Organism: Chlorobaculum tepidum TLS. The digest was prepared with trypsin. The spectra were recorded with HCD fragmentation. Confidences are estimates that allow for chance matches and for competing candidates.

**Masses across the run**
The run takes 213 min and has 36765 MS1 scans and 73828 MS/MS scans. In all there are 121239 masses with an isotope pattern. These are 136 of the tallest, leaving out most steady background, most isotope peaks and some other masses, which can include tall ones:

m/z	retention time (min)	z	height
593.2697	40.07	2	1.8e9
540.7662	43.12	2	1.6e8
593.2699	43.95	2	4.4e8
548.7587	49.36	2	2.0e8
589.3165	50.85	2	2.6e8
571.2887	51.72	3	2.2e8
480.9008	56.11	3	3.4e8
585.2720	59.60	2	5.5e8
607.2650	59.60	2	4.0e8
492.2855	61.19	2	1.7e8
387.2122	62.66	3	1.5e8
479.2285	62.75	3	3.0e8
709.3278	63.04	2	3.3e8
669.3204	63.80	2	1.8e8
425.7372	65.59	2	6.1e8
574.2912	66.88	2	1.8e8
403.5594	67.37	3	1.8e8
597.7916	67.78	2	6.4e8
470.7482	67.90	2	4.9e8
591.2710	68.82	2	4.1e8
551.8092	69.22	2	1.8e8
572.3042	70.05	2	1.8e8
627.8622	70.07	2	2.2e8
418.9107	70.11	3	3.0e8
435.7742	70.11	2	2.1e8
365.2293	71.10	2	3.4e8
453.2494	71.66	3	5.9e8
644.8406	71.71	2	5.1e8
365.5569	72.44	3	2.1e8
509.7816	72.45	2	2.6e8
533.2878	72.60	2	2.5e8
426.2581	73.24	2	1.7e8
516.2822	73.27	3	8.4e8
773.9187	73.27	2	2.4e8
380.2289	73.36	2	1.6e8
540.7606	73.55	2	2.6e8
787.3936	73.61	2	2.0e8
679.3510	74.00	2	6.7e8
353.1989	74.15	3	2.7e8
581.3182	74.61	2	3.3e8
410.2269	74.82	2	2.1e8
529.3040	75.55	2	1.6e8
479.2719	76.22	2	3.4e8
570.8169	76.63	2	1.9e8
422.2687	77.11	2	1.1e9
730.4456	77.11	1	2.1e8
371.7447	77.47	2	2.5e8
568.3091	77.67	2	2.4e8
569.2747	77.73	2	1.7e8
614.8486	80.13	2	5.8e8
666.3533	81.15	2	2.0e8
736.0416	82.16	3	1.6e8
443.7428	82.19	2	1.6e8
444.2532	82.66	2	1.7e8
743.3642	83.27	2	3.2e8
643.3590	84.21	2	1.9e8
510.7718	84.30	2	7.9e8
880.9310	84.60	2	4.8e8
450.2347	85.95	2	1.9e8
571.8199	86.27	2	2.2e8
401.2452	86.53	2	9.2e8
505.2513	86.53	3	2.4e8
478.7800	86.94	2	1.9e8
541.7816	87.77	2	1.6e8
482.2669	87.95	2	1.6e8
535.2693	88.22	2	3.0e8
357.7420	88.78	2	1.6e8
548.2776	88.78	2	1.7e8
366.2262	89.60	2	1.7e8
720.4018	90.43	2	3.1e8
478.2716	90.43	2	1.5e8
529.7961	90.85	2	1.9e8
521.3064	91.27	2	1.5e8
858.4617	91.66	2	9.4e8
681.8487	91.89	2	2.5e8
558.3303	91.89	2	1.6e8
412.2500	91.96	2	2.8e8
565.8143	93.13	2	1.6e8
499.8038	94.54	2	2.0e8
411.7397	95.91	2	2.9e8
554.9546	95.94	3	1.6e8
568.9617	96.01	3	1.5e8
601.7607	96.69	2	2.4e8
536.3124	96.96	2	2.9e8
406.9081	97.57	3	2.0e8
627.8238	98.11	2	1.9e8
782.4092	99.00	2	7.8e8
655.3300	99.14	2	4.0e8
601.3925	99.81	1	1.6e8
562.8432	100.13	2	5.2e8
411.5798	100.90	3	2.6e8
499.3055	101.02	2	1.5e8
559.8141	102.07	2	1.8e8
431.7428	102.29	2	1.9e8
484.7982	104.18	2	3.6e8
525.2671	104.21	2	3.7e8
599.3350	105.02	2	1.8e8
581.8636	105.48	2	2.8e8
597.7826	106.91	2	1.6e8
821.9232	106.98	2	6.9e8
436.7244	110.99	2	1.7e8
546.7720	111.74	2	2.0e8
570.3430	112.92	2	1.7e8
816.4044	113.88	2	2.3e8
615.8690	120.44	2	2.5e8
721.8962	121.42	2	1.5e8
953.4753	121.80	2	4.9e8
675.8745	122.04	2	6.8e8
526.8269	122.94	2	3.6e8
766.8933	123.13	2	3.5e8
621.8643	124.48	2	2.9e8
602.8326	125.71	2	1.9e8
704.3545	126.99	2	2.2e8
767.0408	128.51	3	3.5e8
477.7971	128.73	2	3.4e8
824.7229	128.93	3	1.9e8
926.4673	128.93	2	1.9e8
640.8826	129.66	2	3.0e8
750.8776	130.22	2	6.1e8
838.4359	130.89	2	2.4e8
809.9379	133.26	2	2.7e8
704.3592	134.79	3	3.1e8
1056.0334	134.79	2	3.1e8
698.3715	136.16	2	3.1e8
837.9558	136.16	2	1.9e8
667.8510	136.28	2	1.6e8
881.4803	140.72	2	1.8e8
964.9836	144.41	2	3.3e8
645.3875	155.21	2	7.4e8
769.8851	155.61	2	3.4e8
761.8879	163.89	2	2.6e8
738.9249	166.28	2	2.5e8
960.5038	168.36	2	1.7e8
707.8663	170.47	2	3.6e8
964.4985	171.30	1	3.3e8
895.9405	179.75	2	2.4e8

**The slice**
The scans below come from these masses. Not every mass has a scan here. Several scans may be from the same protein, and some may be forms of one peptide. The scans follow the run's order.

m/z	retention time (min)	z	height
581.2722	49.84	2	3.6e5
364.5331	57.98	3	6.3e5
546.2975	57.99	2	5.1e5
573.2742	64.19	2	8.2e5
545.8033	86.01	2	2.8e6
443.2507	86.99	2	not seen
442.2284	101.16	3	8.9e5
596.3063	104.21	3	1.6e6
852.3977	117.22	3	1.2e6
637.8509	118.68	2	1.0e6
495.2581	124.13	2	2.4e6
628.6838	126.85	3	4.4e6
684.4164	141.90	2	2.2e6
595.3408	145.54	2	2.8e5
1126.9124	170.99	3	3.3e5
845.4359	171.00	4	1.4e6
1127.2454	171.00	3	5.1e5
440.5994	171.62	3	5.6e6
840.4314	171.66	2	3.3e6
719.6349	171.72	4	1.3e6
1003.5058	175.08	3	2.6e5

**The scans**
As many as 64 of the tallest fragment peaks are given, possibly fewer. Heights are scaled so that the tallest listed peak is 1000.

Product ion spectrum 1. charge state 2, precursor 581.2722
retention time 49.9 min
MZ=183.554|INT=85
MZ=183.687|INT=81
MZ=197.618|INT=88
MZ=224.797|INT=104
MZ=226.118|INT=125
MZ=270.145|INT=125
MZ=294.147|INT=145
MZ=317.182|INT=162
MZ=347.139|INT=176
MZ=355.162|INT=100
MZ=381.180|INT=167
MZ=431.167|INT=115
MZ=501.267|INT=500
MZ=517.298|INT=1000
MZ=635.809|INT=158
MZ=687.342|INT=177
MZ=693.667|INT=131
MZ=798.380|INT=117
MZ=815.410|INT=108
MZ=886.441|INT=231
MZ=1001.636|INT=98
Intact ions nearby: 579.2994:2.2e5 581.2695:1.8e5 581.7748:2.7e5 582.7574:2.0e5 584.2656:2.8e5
Peak identities:
mz,ion
501.267,y4
886.441,y7
687.342,y5
347.139,b3
798.380,y6-NH3
815.410,y6
355.162,int. PQE
Leading candidate: M[Oxidation]QAQWPQEK 99%
Source protein: Dephospho-CoA kinase (coaE, Q8KD46)

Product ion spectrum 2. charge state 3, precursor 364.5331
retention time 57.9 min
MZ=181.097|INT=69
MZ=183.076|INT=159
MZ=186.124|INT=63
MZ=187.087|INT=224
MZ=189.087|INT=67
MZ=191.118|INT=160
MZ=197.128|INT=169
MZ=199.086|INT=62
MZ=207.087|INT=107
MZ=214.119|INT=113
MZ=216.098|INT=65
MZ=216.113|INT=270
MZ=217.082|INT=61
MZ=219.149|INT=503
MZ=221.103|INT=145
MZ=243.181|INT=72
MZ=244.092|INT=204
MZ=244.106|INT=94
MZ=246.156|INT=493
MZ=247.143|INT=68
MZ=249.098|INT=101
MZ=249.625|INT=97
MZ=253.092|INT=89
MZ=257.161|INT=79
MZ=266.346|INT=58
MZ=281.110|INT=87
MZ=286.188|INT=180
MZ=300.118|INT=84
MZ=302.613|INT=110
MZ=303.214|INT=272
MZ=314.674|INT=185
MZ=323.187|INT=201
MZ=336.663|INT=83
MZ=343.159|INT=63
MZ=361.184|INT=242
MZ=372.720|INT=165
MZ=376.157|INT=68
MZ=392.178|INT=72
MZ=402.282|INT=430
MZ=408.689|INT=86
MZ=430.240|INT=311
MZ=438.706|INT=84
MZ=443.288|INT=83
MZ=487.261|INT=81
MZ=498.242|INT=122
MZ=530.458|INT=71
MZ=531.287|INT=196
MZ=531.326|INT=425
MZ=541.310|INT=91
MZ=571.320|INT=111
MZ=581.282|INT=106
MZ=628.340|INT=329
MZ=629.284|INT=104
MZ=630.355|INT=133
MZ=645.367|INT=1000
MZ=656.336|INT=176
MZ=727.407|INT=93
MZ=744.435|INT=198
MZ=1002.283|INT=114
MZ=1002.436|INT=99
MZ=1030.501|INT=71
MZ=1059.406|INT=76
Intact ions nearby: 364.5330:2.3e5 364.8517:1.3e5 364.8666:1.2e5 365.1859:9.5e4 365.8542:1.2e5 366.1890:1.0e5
Peak identities:
mz,ion
645.367,y5
402.282,y3
531.326,y4
628.340,y5-NH3
303.214,y2
361.184,int. FVN
323.187,y5++
744.435,y6
314.674,y5-NH3++
286.188,y2-NH3
372.720,y6++
183.076,b2-H2O
727.407,y6-NH3
257.161,y4-H2O++
343.159,int. VNE
Leading candidate: EAFVNEVKR 99%
Source protein: Dephospho-CoA kinase (coaE, Q8KD46)

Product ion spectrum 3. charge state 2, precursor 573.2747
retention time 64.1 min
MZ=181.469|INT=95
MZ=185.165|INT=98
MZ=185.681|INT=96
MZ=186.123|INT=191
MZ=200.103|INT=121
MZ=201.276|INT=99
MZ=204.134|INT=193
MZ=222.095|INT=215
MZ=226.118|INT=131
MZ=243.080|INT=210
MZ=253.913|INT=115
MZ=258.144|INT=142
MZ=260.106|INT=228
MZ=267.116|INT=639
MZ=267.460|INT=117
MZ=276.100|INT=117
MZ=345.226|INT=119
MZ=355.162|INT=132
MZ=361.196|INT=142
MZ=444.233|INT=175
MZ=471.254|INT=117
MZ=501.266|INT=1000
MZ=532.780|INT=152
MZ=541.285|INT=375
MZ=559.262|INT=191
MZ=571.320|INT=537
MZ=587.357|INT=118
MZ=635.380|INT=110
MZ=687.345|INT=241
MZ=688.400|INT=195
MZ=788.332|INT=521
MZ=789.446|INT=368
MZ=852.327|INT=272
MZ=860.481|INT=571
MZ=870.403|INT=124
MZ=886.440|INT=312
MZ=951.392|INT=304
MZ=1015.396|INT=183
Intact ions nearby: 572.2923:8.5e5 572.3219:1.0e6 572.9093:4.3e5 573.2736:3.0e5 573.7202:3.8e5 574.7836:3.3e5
Against scan 1, this peptide measures about 15.99 Da lighter. Recurring here: scan 1's y4, y5 and y7.
Peak identities:
mz,ion
501.266,y4
886.440,y7
687.345,y5
260.106,b2
243.080,b2-NH3
258.144,y2-H2O
355.162,int. PQE
Leading candidate: MQAQWPQEK 99%
Source protein: Dephospho-CoA kinase (coaE, Q8KD46)

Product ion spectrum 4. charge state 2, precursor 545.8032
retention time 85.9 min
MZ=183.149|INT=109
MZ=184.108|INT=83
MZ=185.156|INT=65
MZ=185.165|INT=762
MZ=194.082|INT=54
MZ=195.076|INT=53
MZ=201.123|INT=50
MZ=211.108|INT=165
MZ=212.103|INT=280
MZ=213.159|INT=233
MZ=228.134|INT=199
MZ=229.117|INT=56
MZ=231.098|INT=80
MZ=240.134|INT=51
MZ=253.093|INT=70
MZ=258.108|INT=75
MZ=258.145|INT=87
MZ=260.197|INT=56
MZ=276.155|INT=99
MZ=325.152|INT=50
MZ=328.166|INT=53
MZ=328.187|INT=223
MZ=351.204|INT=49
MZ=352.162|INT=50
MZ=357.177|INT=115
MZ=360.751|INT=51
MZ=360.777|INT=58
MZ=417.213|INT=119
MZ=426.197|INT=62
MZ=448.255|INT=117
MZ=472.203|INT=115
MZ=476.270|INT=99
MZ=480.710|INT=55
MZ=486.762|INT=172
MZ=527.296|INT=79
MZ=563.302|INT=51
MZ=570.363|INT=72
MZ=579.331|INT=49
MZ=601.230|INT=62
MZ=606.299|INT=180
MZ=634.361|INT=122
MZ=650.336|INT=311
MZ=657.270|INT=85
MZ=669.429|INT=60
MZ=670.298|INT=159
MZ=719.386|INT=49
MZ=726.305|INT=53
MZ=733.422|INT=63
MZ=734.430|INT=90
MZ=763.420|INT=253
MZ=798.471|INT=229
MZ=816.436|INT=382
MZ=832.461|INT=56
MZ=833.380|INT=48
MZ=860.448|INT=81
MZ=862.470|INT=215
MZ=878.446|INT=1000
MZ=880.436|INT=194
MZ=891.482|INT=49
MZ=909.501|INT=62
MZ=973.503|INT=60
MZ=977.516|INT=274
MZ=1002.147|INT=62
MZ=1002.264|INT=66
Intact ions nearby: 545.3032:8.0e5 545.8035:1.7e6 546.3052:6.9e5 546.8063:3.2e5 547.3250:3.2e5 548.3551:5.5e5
Peak identities:
mz,ion
878.446,y8
185.165,a2
650.336,y6
977.516,y9
763.420,y7
213.159,b2
328.187,b3
276.155,y2
476.270,y4
258.145,y2-H2O
229.117,int. DL
563.302,y5
201.123,int. LS
Leading candidate: IVDLSSSIEK 99%
Source protein: PAS domain-containing protein (CT2071, Q8KAT4)
Further peaks fit a co-eluting peptide: VQEVNM[Oxidation]LLK, charge 2, m/z 545.30; its peaks: b2 228.134, y2 260.197, b3 357.177, y5 634.361, y6 733.422, y7 862.470

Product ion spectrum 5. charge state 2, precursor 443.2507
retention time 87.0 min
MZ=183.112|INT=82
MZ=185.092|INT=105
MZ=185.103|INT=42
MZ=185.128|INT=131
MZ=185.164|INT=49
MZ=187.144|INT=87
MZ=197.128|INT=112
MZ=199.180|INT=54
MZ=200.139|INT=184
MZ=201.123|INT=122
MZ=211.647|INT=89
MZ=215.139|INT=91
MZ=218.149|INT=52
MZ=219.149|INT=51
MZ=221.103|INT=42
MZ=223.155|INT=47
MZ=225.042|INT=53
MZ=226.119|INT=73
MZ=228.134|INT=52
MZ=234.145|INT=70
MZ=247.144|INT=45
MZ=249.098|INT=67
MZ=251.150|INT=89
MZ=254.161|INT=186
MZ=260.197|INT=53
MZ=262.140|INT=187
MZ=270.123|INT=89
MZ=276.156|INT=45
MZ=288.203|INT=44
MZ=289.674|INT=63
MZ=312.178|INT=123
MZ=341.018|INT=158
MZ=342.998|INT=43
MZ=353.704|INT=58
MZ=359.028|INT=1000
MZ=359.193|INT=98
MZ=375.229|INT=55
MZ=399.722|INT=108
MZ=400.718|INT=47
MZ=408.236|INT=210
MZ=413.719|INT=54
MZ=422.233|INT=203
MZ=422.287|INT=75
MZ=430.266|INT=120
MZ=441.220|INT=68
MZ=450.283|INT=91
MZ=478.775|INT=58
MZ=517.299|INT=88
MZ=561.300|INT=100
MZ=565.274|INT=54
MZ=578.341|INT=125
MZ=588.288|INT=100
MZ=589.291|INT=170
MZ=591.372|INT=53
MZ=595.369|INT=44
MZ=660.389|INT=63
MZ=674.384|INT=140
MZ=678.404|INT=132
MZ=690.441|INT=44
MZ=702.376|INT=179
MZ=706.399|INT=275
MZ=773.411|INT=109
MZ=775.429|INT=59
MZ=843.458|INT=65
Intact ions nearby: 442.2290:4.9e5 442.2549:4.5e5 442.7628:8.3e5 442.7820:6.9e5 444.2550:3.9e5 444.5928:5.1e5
Peak identities:
mz,ion
185.128,b2
312.178,y2
588.288,y4
441.220,y3
Leading candidate: LALFEHR 90%
Source protein: Mannose-1-phosphate guanylyltransferase, putative (CT2056, Q8KAU6)

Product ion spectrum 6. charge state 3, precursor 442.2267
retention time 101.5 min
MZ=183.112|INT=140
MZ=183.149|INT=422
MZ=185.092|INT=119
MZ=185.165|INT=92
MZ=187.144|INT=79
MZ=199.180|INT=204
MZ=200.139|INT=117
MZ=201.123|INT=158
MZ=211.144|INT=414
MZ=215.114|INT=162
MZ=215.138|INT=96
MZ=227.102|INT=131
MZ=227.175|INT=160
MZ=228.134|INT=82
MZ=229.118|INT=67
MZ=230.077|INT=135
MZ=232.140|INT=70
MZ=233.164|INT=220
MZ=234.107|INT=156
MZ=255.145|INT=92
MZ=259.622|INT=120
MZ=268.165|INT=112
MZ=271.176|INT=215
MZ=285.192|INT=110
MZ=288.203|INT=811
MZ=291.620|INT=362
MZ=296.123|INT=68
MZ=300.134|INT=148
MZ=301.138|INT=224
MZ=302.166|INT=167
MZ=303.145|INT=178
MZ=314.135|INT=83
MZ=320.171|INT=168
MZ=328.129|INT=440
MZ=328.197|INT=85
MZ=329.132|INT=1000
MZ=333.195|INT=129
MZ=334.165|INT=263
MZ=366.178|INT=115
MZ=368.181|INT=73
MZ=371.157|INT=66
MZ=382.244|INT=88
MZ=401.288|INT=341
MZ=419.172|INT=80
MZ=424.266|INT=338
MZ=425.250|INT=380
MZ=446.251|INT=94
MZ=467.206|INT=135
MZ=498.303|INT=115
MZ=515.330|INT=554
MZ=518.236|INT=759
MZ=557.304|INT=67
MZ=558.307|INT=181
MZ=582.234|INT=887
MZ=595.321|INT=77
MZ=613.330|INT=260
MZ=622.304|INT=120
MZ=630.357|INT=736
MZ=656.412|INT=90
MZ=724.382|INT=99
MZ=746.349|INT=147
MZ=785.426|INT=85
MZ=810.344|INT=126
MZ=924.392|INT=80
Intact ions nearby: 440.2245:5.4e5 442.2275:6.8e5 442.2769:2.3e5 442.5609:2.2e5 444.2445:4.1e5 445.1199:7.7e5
Peak identities:
mz,ion
582.234,b4
288.203,y2
518.236,b4-CH4SO
630.357,y5
515.330,y4
291.620,b4++
401.288,y3
613.330,y5-NH3
271.176,y2-NH3
303.145,b2-NH3
320.171,b2
234.107,b3++
746.349,b6-CH4SO
467.206,b3
810.344,b6
498.303,y4-NH3
924.392,b7
419.172,int. RM[Oxidation]D
Leading candidate: YRM[Oxidation]DIDNLLR 99%
Source protein: PAS domain-containing protein (CT2071, Q8KAT4)

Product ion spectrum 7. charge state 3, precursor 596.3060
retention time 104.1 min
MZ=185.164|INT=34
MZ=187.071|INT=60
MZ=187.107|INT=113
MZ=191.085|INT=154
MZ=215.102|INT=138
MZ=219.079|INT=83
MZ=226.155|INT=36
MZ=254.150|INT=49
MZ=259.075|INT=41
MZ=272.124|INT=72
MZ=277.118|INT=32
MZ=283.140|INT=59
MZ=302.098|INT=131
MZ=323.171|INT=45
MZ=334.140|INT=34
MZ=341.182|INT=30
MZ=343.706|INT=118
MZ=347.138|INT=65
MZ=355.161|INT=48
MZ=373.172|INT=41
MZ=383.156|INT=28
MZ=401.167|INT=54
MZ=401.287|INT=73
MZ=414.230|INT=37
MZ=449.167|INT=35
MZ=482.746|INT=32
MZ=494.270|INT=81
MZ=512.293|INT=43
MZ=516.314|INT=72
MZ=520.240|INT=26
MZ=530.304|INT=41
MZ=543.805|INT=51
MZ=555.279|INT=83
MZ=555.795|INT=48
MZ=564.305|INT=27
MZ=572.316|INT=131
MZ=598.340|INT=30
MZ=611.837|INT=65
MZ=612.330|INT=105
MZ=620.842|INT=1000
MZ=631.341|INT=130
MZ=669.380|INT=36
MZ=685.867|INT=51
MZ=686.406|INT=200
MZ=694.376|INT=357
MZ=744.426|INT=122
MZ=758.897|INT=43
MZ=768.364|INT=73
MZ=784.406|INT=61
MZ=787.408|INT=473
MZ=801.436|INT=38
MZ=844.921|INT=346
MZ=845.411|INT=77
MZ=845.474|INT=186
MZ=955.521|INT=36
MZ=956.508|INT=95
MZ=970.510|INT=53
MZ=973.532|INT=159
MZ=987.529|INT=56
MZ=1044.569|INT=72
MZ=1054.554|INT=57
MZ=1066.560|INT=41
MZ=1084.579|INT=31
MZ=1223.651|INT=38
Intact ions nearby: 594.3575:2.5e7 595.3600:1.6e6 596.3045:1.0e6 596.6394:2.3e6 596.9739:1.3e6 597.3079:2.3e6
Peak identities:
mz,ion
401.287,y3
226.155,b2
Leading candidate: KPM[Oxidation]TDQYEYTIILR 60%
Source protein: PAS domain-containing protein (CT2071, Q8KAT4), if the peptide is right
Further peaks fit a co-eluting peptide: M[Oxidation]AQTLDDLIR, charge 2, m/z 596.31; its peaks: b2 219.079, b3 347.138, y4 516.314, y5 631.341, y6 744.426, y7 845.474, y8 973.532, y9 1044.569

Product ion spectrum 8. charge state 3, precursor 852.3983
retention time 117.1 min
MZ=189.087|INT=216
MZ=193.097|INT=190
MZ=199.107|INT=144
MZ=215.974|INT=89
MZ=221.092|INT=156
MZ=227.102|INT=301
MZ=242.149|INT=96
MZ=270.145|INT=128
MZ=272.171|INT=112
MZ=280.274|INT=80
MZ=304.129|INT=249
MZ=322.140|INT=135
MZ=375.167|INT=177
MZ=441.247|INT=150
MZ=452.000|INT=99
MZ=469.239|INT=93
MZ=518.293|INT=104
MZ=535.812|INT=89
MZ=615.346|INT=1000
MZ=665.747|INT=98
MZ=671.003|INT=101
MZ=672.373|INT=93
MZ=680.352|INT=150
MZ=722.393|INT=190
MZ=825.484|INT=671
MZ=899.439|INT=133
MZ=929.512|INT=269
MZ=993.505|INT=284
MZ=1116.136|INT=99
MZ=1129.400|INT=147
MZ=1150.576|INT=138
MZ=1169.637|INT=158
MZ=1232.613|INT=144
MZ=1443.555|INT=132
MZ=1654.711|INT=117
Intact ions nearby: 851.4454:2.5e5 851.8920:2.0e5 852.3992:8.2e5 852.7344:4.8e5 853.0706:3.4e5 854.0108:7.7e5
Peak identities:
mz,ion
615.346,y7
825.484,y9
189.087,b2
899.439,y18++
270.145,b3-H2O
518.293,y6
469.239,int. PSGGGL
Leading candidate: STVPEEDFSGNHDDSLPLPSGGGLK 60%
Source protein: Transporter, putative (CT0102, Q8KG66), if the peptide is right

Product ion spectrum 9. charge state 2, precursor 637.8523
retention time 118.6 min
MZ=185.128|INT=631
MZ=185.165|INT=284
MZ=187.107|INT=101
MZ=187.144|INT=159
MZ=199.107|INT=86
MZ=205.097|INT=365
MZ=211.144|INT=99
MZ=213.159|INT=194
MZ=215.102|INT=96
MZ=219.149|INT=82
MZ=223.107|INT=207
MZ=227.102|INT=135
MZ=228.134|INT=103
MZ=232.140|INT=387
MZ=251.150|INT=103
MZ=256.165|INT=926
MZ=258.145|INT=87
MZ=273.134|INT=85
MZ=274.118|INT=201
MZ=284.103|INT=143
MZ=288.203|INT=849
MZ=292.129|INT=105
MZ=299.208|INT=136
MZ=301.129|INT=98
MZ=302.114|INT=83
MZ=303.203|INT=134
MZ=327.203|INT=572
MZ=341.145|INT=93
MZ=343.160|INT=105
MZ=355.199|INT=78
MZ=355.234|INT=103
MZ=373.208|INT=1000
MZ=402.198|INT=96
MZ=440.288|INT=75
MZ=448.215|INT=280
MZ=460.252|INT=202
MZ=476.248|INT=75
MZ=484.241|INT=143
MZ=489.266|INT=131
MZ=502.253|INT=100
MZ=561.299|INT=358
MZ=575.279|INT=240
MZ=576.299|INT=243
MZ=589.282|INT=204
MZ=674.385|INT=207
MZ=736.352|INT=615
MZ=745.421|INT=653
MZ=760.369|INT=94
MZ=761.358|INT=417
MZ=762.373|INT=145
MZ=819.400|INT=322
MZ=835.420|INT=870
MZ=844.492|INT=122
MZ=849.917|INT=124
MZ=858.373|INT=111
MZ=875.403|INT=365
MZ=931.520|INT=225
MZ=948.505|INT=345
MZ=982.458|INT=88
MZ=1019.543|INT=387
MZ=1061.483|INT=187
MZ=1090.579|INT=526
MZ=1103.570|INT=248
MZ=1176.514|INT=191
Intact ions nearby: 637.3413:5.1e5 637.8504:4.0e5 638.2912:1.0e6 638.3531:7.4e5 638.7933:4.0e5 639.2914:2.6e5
Peak identities:
mz,ion
373.208,y3
256.165,b3
835.420,y7
185.128,b2
736.352,y6
327.203,b4
1090.579,y10
1019.543,y9
948.505,y8
185.165,int. IV-CO
589.282,y5
213.159,int. IV
484.241,y4-H2O
299.208,a4
227.102,int. EP
355.234,int. AAIV
502.253,y4
258.145,y2-H2O
199.107,int. EP-CO
355.199,y3-H2O
440.288,b5
Leading candidate: AIAAIVFSEPEK 99%
Source protein: Dephospho-CoA kinase (coaE, Q8KD46)
Further peaks fit a co-eluting peptide: GLGDSVALITDGR, charge 2, m/z 637.34; its peaks: b3 228.134, y2 232.140, b4 343.160, y4 448.215, y5 561.299, y6 674.385, y7 745.421, y8 844.492, y9 931.520, y11 1103.570

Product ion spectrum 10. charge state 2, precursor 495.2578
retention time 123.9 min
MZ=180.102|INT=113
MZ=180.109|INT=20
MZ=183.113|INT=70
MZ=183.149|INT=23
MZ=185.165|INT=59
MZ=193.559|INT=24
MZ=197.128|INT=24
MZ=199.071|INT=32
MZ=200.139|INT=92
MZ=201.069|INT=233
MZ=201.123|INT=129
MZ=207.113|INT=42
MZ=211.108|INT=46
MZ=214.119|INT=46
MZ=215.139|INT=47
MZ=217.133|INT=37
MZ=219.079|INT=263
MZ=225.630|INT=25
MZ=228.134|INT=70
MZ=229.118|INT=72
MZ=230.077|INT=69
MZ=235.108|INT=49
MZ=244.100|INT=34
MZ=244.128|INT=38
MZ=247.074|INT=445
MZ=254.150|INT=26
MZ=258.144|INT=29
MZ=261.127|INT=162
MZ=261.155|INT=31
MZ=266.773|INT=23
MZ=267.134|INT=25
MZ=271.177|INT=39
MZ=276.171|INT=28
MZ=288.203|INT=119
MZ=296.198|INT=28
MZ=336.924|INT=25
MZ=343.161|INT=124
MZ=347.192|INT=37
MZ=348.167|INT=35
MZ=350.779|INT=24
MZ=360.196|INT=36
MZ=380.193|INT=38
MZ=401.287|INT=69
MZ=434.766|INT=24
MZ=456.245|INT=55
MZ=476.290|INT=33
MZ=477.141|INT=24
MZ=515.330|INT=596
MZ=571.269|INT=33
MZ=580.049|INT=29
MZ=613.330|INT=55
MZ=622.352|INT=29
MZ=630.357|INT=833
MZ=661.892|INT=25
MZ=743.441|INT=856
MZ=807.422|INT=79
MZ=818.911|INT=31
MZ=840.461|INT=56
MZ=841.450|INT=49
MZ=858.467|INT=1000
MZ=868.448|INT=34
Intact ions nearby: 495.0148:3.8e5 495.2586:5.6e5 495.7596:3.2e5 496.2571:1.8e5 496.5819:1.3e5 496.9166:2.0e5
Against scan 6, the neutral mass is about 335.16 Da lighter. The peaks in common include that scan's y2, y3, y4 and y5. Moved by the same mass: scan 6's b4 to 247.074 (b2 here).
Peak identities:
mz,ion
858.467,y7
743.441,y6
630.357,y5
515.330,y4
247.074,b2
219.079,a2
201.123,int. DI-CO
343.161,int. IDN
288.203,y2
200.139,int. NL-CO
229.118,int. DI
228.134,int. NL
230.077,int. DN
401.287,y3
840.461,y7-H2O
456.245,int. IDNL
613.330,y5-NH3
271.177,y2-NH3
Leading candidate: MDIDNLLR 99%
Source protein: PAS domain-containing protein (CT2071, Q8KAT4)

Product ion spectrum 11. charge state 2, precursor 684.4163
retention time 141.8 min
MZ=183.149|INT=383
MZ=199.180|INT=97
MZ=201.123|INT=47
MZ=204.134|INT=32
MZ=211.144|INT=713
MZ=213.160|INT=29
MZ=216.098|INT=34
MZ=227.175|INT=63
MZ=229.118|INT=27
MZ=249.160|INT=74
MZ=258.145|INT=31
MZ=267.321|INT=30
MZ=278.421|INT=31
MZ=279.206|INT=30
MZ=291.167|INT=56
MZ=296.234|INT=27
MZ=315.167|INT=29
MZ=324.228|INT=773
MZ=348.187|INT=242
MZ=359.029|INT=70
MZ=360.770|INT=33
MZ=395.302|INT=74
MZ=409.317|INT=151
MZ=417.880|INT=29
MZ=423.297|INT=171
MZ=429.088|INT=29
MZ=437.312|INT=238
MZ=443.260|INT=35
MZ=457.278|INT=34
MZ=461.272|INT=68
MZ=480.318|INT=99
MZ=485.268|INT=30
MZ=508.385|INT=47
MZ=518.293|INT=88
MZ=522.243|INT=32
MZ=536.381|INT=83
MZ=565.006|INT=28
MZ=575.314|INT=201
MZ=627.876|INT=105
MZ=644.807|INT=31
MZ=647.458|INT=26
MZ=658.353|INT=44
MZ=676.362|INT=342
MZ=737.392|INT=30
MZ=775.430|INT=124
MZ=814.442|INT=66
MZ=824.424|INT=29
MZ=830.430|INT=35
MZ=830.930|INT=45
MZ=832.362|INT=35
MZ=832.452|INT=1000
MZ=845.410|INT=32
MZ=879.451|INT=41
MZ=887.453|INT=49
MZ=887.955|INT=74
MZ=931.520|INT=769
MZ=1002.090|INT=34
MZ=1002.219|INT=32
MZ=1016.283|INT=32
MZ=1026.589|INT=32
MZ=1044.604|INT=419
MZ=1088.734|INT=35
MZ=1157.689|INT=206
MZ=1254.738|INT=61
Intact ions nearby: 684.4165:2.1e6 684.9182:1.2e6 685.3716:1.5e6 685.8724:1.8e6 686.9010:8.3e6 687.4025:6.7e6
Peak identities:
mz,ion
832.452,y10
324.228,b3
931.520,y11
211.144,b2
1044.604,y12
183.149,a2
676.362,y8
348.187,y4
437.312,b4
1157.689,y13
575.314,y7
423.297,int. PLLV
409.317,a4
775.430,y9
627.876,y14++
480.318,int. PLLVG
199.180,int. LL-CO
518.293,y6
536.381,b5
461.272,y5
814.442,y10-H2O
227.175,int. LL
1254.738,y14
291.167,y3
508.385,a5
201.123,int. VT
658.353,y8-H2O
443.260,y5-H2O
216.098,int. TGG
1026.589,y12-H2O
204.134,y2
258.145,int. GVT
213.160,int. LV
315.167,int. GVTG
296.234,a3
Leading candidate: LPLLVGVTGGIGSGK 99%
Source protein: Dephospho-CoA kinase (coaE, Q8KD46)

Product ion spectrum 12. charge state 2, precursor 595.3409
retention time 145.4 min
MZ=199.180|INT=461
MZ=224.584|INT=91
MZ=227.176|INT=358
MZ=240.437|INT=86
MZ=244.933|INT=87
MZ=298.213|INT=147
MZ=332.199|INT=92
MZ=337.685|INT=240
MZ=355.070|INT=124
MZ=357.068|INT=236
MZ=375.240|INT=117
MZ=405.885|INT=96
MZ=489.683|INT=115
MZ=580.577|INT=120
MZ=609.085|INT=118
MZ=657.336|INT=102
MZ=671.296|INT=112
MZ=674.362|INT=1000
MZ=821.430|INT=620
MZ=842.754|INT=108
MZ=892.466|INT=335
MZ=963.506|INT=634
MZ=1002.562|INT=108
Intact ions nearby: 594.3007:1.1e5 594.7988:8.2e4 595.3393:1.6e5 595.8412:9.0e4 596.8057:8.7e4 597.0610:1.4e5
Peak identities:
mz,ion
674.362,y6
963.506,y9
821.430,y7
199.180,a2
227.176,b2
892.466,y8
337.685,y6++
298.213,b3
657.336,y6-NH3
Leading candidate: LLAAFPPFASR 90%
Source protein: Transporter, putative (CT0102, Q8KG66)

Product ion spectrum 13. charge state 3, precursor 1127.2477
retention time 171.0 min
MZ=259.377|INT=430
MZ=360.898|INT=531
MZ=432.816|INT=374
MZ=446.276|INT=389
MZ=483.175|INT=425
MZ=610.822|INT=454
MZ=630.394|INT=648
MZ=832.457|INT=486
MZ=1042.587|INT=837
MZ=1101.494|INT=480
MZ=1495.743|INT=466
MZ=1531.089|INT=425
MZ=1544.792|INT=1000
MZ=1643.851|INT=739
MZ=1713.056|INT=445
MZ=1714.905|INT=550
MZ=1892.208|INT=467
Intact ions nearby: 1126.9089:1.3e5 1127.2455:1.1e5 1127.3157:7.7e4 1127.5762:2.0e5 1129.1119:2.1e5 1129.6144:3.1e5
Peak identities:
mz,ion
1544.792,y15
1042.587,y10
1643.851,y16
630.394,y6
1714.905,y17
832.457,y8
1495.743,y29-H2O++
446.276,y4
Leading candidate: LEKDGADIDWILTGHAVGEQTSPISDALALSR at M+1 60%
Source protein: PAS domain-containing protein (CT2071, Q8KAT4), if the peptide is right

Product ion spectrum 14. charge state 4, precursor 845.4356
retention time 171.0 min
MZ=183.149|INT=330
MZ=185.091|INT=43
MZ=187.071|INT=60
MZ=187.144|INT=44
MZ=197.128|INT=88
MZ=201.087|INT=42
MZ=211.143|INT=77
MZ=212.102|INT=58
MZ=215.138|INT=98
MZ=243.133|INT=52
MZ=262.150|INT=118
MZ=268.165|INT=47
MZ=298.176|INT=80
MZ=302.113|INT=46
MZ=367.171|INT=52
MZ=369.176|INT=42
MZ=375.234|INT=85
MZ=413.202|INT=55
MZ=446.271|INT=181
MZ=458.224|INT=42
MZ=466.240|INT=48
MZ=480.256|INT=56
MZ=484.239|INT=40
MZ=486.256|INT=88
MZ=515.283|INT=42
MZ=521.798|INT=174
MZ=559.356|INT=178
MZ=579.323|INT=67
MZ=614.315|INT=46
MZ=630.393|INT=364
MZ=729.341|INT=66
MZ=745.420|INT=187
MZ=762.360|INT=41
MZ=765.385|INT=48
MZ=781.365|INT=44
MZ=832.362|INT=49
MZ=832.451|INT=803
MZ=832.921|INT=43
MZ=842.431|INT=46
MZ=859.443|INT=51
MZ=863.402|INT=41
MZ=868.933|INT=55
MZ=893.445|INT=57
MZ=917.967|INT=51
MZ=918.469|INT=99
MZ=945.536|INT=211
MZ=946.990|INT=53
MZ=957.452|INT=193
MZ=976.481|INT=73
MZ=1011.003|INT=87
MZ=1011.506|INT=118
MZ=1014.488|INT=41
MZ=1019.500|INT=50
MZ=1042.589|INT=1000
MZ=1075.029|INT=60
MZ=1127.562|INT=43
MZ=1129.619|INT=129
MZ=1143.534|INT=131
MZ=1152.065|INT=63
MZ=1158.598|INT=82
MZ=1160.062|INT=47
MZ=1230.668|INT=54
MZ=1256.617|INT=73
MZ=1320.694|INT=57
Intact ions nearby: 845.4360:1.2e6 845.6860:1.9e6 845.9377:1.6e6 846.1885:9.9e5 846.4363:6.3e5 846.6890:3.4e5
Peak identities:
mz,ion
1042.589,y10
832.451,y8
630.393,y6
183.149,int. PI-CO
945.536,y9
957.452,b9
745.420,y7
446.271,y4
559.356,y5
521.798,y10++
1143.534,b10
1129.619,y11
262.150,y2
1011.506,b19++ M+1
918.469,b17++ M+1
215.138,a2
486.256,b4
1011.003,b19++
375.234,y3
298.176,int. SPI
211.143,int. PI
1256.617,b11
729.341,b7
1075.029,b20++
187.071,int. AD
413.202,b8-NH3++
1230.668,y12
367.171,int. TGHA
243.133,b2
917.967,b17++
1160.062,b22-H2O++
842.431,b8
302.113,int. DW
614.315,b6
832.921,b15++
185.091,int. SP
484.239,int. PISDA
Leading candidate: LEKDGADIDWILTGHAVGEQTSPISDALALSR 99%
Source protein: PAS domain-containing protein (CT2071, Q8KAT4)

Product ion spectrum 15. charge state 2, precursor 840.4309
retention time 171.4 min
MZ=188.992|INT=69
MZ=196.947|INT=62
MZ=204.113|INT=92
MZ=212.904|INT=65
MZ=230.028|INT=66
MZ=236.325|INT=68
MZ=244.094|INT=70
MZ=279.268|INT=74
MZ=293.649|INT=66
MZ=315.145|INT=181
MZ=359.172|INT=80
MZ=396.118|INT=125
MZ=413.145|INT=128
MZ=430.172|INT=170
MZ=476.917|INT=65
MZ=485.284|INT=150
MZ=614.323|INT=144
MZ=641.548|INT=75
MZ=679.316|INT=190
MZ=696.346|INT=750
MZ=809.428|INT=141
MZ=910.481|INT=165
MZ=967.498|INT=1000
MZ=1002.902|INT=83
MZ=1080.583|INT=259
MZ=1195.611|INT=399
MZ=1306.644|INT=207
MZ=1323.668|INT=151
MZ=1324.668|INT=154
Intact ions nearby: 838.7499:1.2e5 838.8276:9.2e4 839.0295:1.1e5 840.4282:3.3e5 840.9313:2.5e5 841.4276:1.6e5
Peak identities:
mz,ion
967.498,y8
696.346,y5
1195.611,b11
1080.583,y9
1306.644,y11-NH3
679.316,y5-NH3
315.145,int. WQ
430.172,int. WQD
910.481,y7
1324.668,b12-H2O
1323.668,y11
809.428,y6
359.172,int. PNF
244.094,int. QD
Leading candidate: GLWQDIGTLPNFYR 99%
Source protein: Mannose-1-phosphate guanylyltransferase, putative (CT2056, Q8KAU6)

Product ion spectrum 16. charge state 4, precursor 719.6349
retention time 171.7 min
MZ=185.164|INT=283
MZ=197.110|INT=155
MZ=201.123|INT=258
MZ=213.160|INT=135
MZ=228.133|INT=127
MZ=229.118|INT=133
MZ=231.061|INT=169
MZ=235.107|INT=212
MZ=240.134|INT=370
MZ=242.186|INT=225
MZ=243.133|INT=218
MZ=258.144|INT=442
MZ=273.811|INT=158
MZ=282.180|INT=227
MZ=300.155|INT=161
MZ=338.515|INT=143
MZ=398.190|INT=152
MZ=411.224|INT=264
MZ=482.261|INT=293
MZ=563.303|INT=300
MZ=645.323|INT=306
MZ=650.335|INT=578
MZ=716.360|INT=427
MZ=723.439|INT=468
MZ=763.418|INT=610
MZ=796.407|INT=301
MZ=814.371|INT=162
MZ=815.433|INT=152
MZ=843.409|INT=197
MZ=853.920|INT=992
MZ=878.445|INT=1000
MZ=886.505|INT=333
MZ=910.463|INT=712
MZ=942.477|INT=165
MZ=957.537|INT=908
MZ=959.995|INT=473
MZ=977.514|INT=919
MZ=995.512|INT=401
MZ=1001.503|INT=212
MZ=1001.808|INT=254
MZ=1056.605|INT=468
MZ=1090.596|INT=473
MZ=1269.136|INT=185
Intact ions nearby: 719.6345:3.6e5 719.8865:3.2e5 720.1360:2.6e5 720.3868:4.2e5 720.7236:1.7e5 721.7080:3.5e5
Relative to scan 4, the neutral mass is about 1784.92 Da heavier. The peaks in common include scan 4's y5, y6, y7, y8 and y9.
Peak identities:
mz,ion
878.445,y8
853.920,y15++
977.514,y9
957.537,b9
910.463,y16++
763.418,y7
650.335,y6
959.995,y17++
1090.596,y10
1056.605,b10
723.439,b7
258.144,y2-H2O
995.512,y18++
886.505,b8
645.323,int. PAIEAY
796.407,y14++
563.303,y5
482.261,int. PAIEA
185.164,int. VL-CO
411.224,int. PAIE
201.123,int. LS
282.180,int. PAI
242.186,b2
243.133,int. IE
235.107,int. AY
1269.136,y23++
231.061,int. DD
213.160,int. VL
229.118,int. LD
Leading candidate: LKPAIEAYAVLDDEEKIVDLSSSIEK 99%
Source protein: PAS domain-containing protein (CT2071, Q8KAT4)

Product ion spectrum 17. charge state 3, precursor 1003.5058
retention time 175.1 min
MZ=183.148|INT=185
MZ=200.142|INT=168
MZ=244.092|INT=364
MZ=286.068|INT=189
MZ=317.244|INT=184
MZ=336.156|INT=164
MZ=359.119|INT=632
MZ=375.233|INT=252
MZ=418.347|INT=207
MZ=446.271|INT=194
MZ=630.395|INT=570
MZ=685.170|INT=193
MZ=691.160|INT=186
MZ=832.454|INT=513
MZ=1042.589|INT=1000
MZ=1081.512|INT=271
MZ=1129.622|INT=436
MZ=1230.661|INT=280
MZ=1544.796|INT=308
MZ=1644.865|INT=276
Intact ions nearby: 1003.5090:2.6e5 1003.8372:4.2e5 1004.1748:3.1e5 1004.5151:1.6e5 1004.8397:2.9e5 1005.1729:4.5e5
Relative to scan 14, this peptide measures about 370.22 Da lighter. The peaks in common include that scan's y3, y4, y6, y8, y10, y11 and y12. Shifted by that mass: that scan's b6 to 244.092 (b3 here), b7 to 359.119 (b4 here).
Peak identities:
mz,ion
1042.589,y10
359.119,b4
630.395,y6
832.454,y8
1129.622,y11
244.092,b3
1544.796,y15
1230.661,y12
375.233,y3
446.271,y4
Leading candidate: DGADIDWILTGHAVGEQTSPISDALALSR 90%
Source protein: PAS domain-containing protein (CT2071, Q8KAT4)

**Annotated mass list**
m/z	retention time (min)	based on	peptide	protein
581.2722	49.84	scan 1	M[Oxidation]QAQWPQEK	coaE
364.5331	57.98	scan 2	EAFVNEVKR	coaE
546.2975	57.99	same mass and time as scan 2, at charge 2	EAFVNEVKR	coaE
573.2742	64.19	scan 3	MQAQWPQEK	coaE
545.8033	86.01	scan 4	IVDLSSSIEK	PAS domain-containing protein (Q8KAT4)
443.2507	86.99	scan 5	LALFEHR	Mannose-1-phosphate guanylyltransferase, putative (Q8KAU6)
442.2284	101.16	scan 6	YRM[Oxidation]DIDNLLR	PAS domain-containing protein (Q8KAT4)
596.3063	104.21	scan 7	KPM[Oxidation]TDQYEYTIILR (uncertain)	PAS domain-containing protein (Q8KAT4), if the peptide is right
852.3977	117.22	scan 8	STVPEEDFSGNHDDSLPLPSGGGLK (uncertain)	Transporter, putative (Q8KG66), if the peptide is right
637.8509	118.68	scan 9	AIAAIVFSEPEK	coaE
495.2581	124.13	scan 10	MDIDNLLR	PAS domain-containing protein (Q8KAT4)
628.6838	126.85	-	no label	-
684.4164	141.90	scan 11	LPLLVGVTGGIGSGK	coaE
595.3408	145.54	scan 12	LLAAFPPFASR	Transporter, putative (Q8KG66)
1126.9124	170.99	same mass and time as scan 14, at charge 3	LEKDGADIDWILTGHAVGEQTSPISDALALSR	PAS domain-containing protein (Q8KAT4)
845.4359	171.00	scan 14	LEKDGADIDWILTGHAVGEQTSPISDALALSR	PAS domain-containing protein (Q8KAT4)
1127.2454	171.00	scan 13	LEKDGADIDWILTGHAVGEQTSPISDALALSR at M+1 (uncertain)	PAS domain-containing protein (Q8KAT4), if the peptide is right
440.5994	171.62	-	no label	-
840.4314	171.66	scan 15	GLWQDIGTLPNFYR	Mannose-1-phosphate guanylyltransferase, putative (Q8KAU6)
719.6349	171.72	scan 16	LKPAIEAYAVLDDEEKIVDLSSSIEK	PAS domain-containing protein (Q8KAT4)
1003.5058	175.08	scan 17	DGADIDWILTGHAVGEQTSPISDALALSR	PAS domain-containing protein (Q8KAT4)

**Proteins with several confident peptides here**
- Scans 1, 2, 3, 9 and 11: 4 peptides of Dephospho-CoA kinase (coaE, Q8KD46). These scans cover residues 5-19, 77-88, 102-110 and 166-174 of its 208 residues.
- Scans 4, 6, 10, 14, 16 and 17: 6 peptides of PAS domain-containing protein (CT2071, Q8KAT4). These scans cover residues 59-100 and 113-138 of its 223 residues. Scans 7 and 13 may belong here too.
- Scans 5 and 15: 2 peptides of Mannose-1-phosphate guanylyltransferase, putative (CT2056, Q8KAU6). These scans cover residues 203-223 of its 309 residues.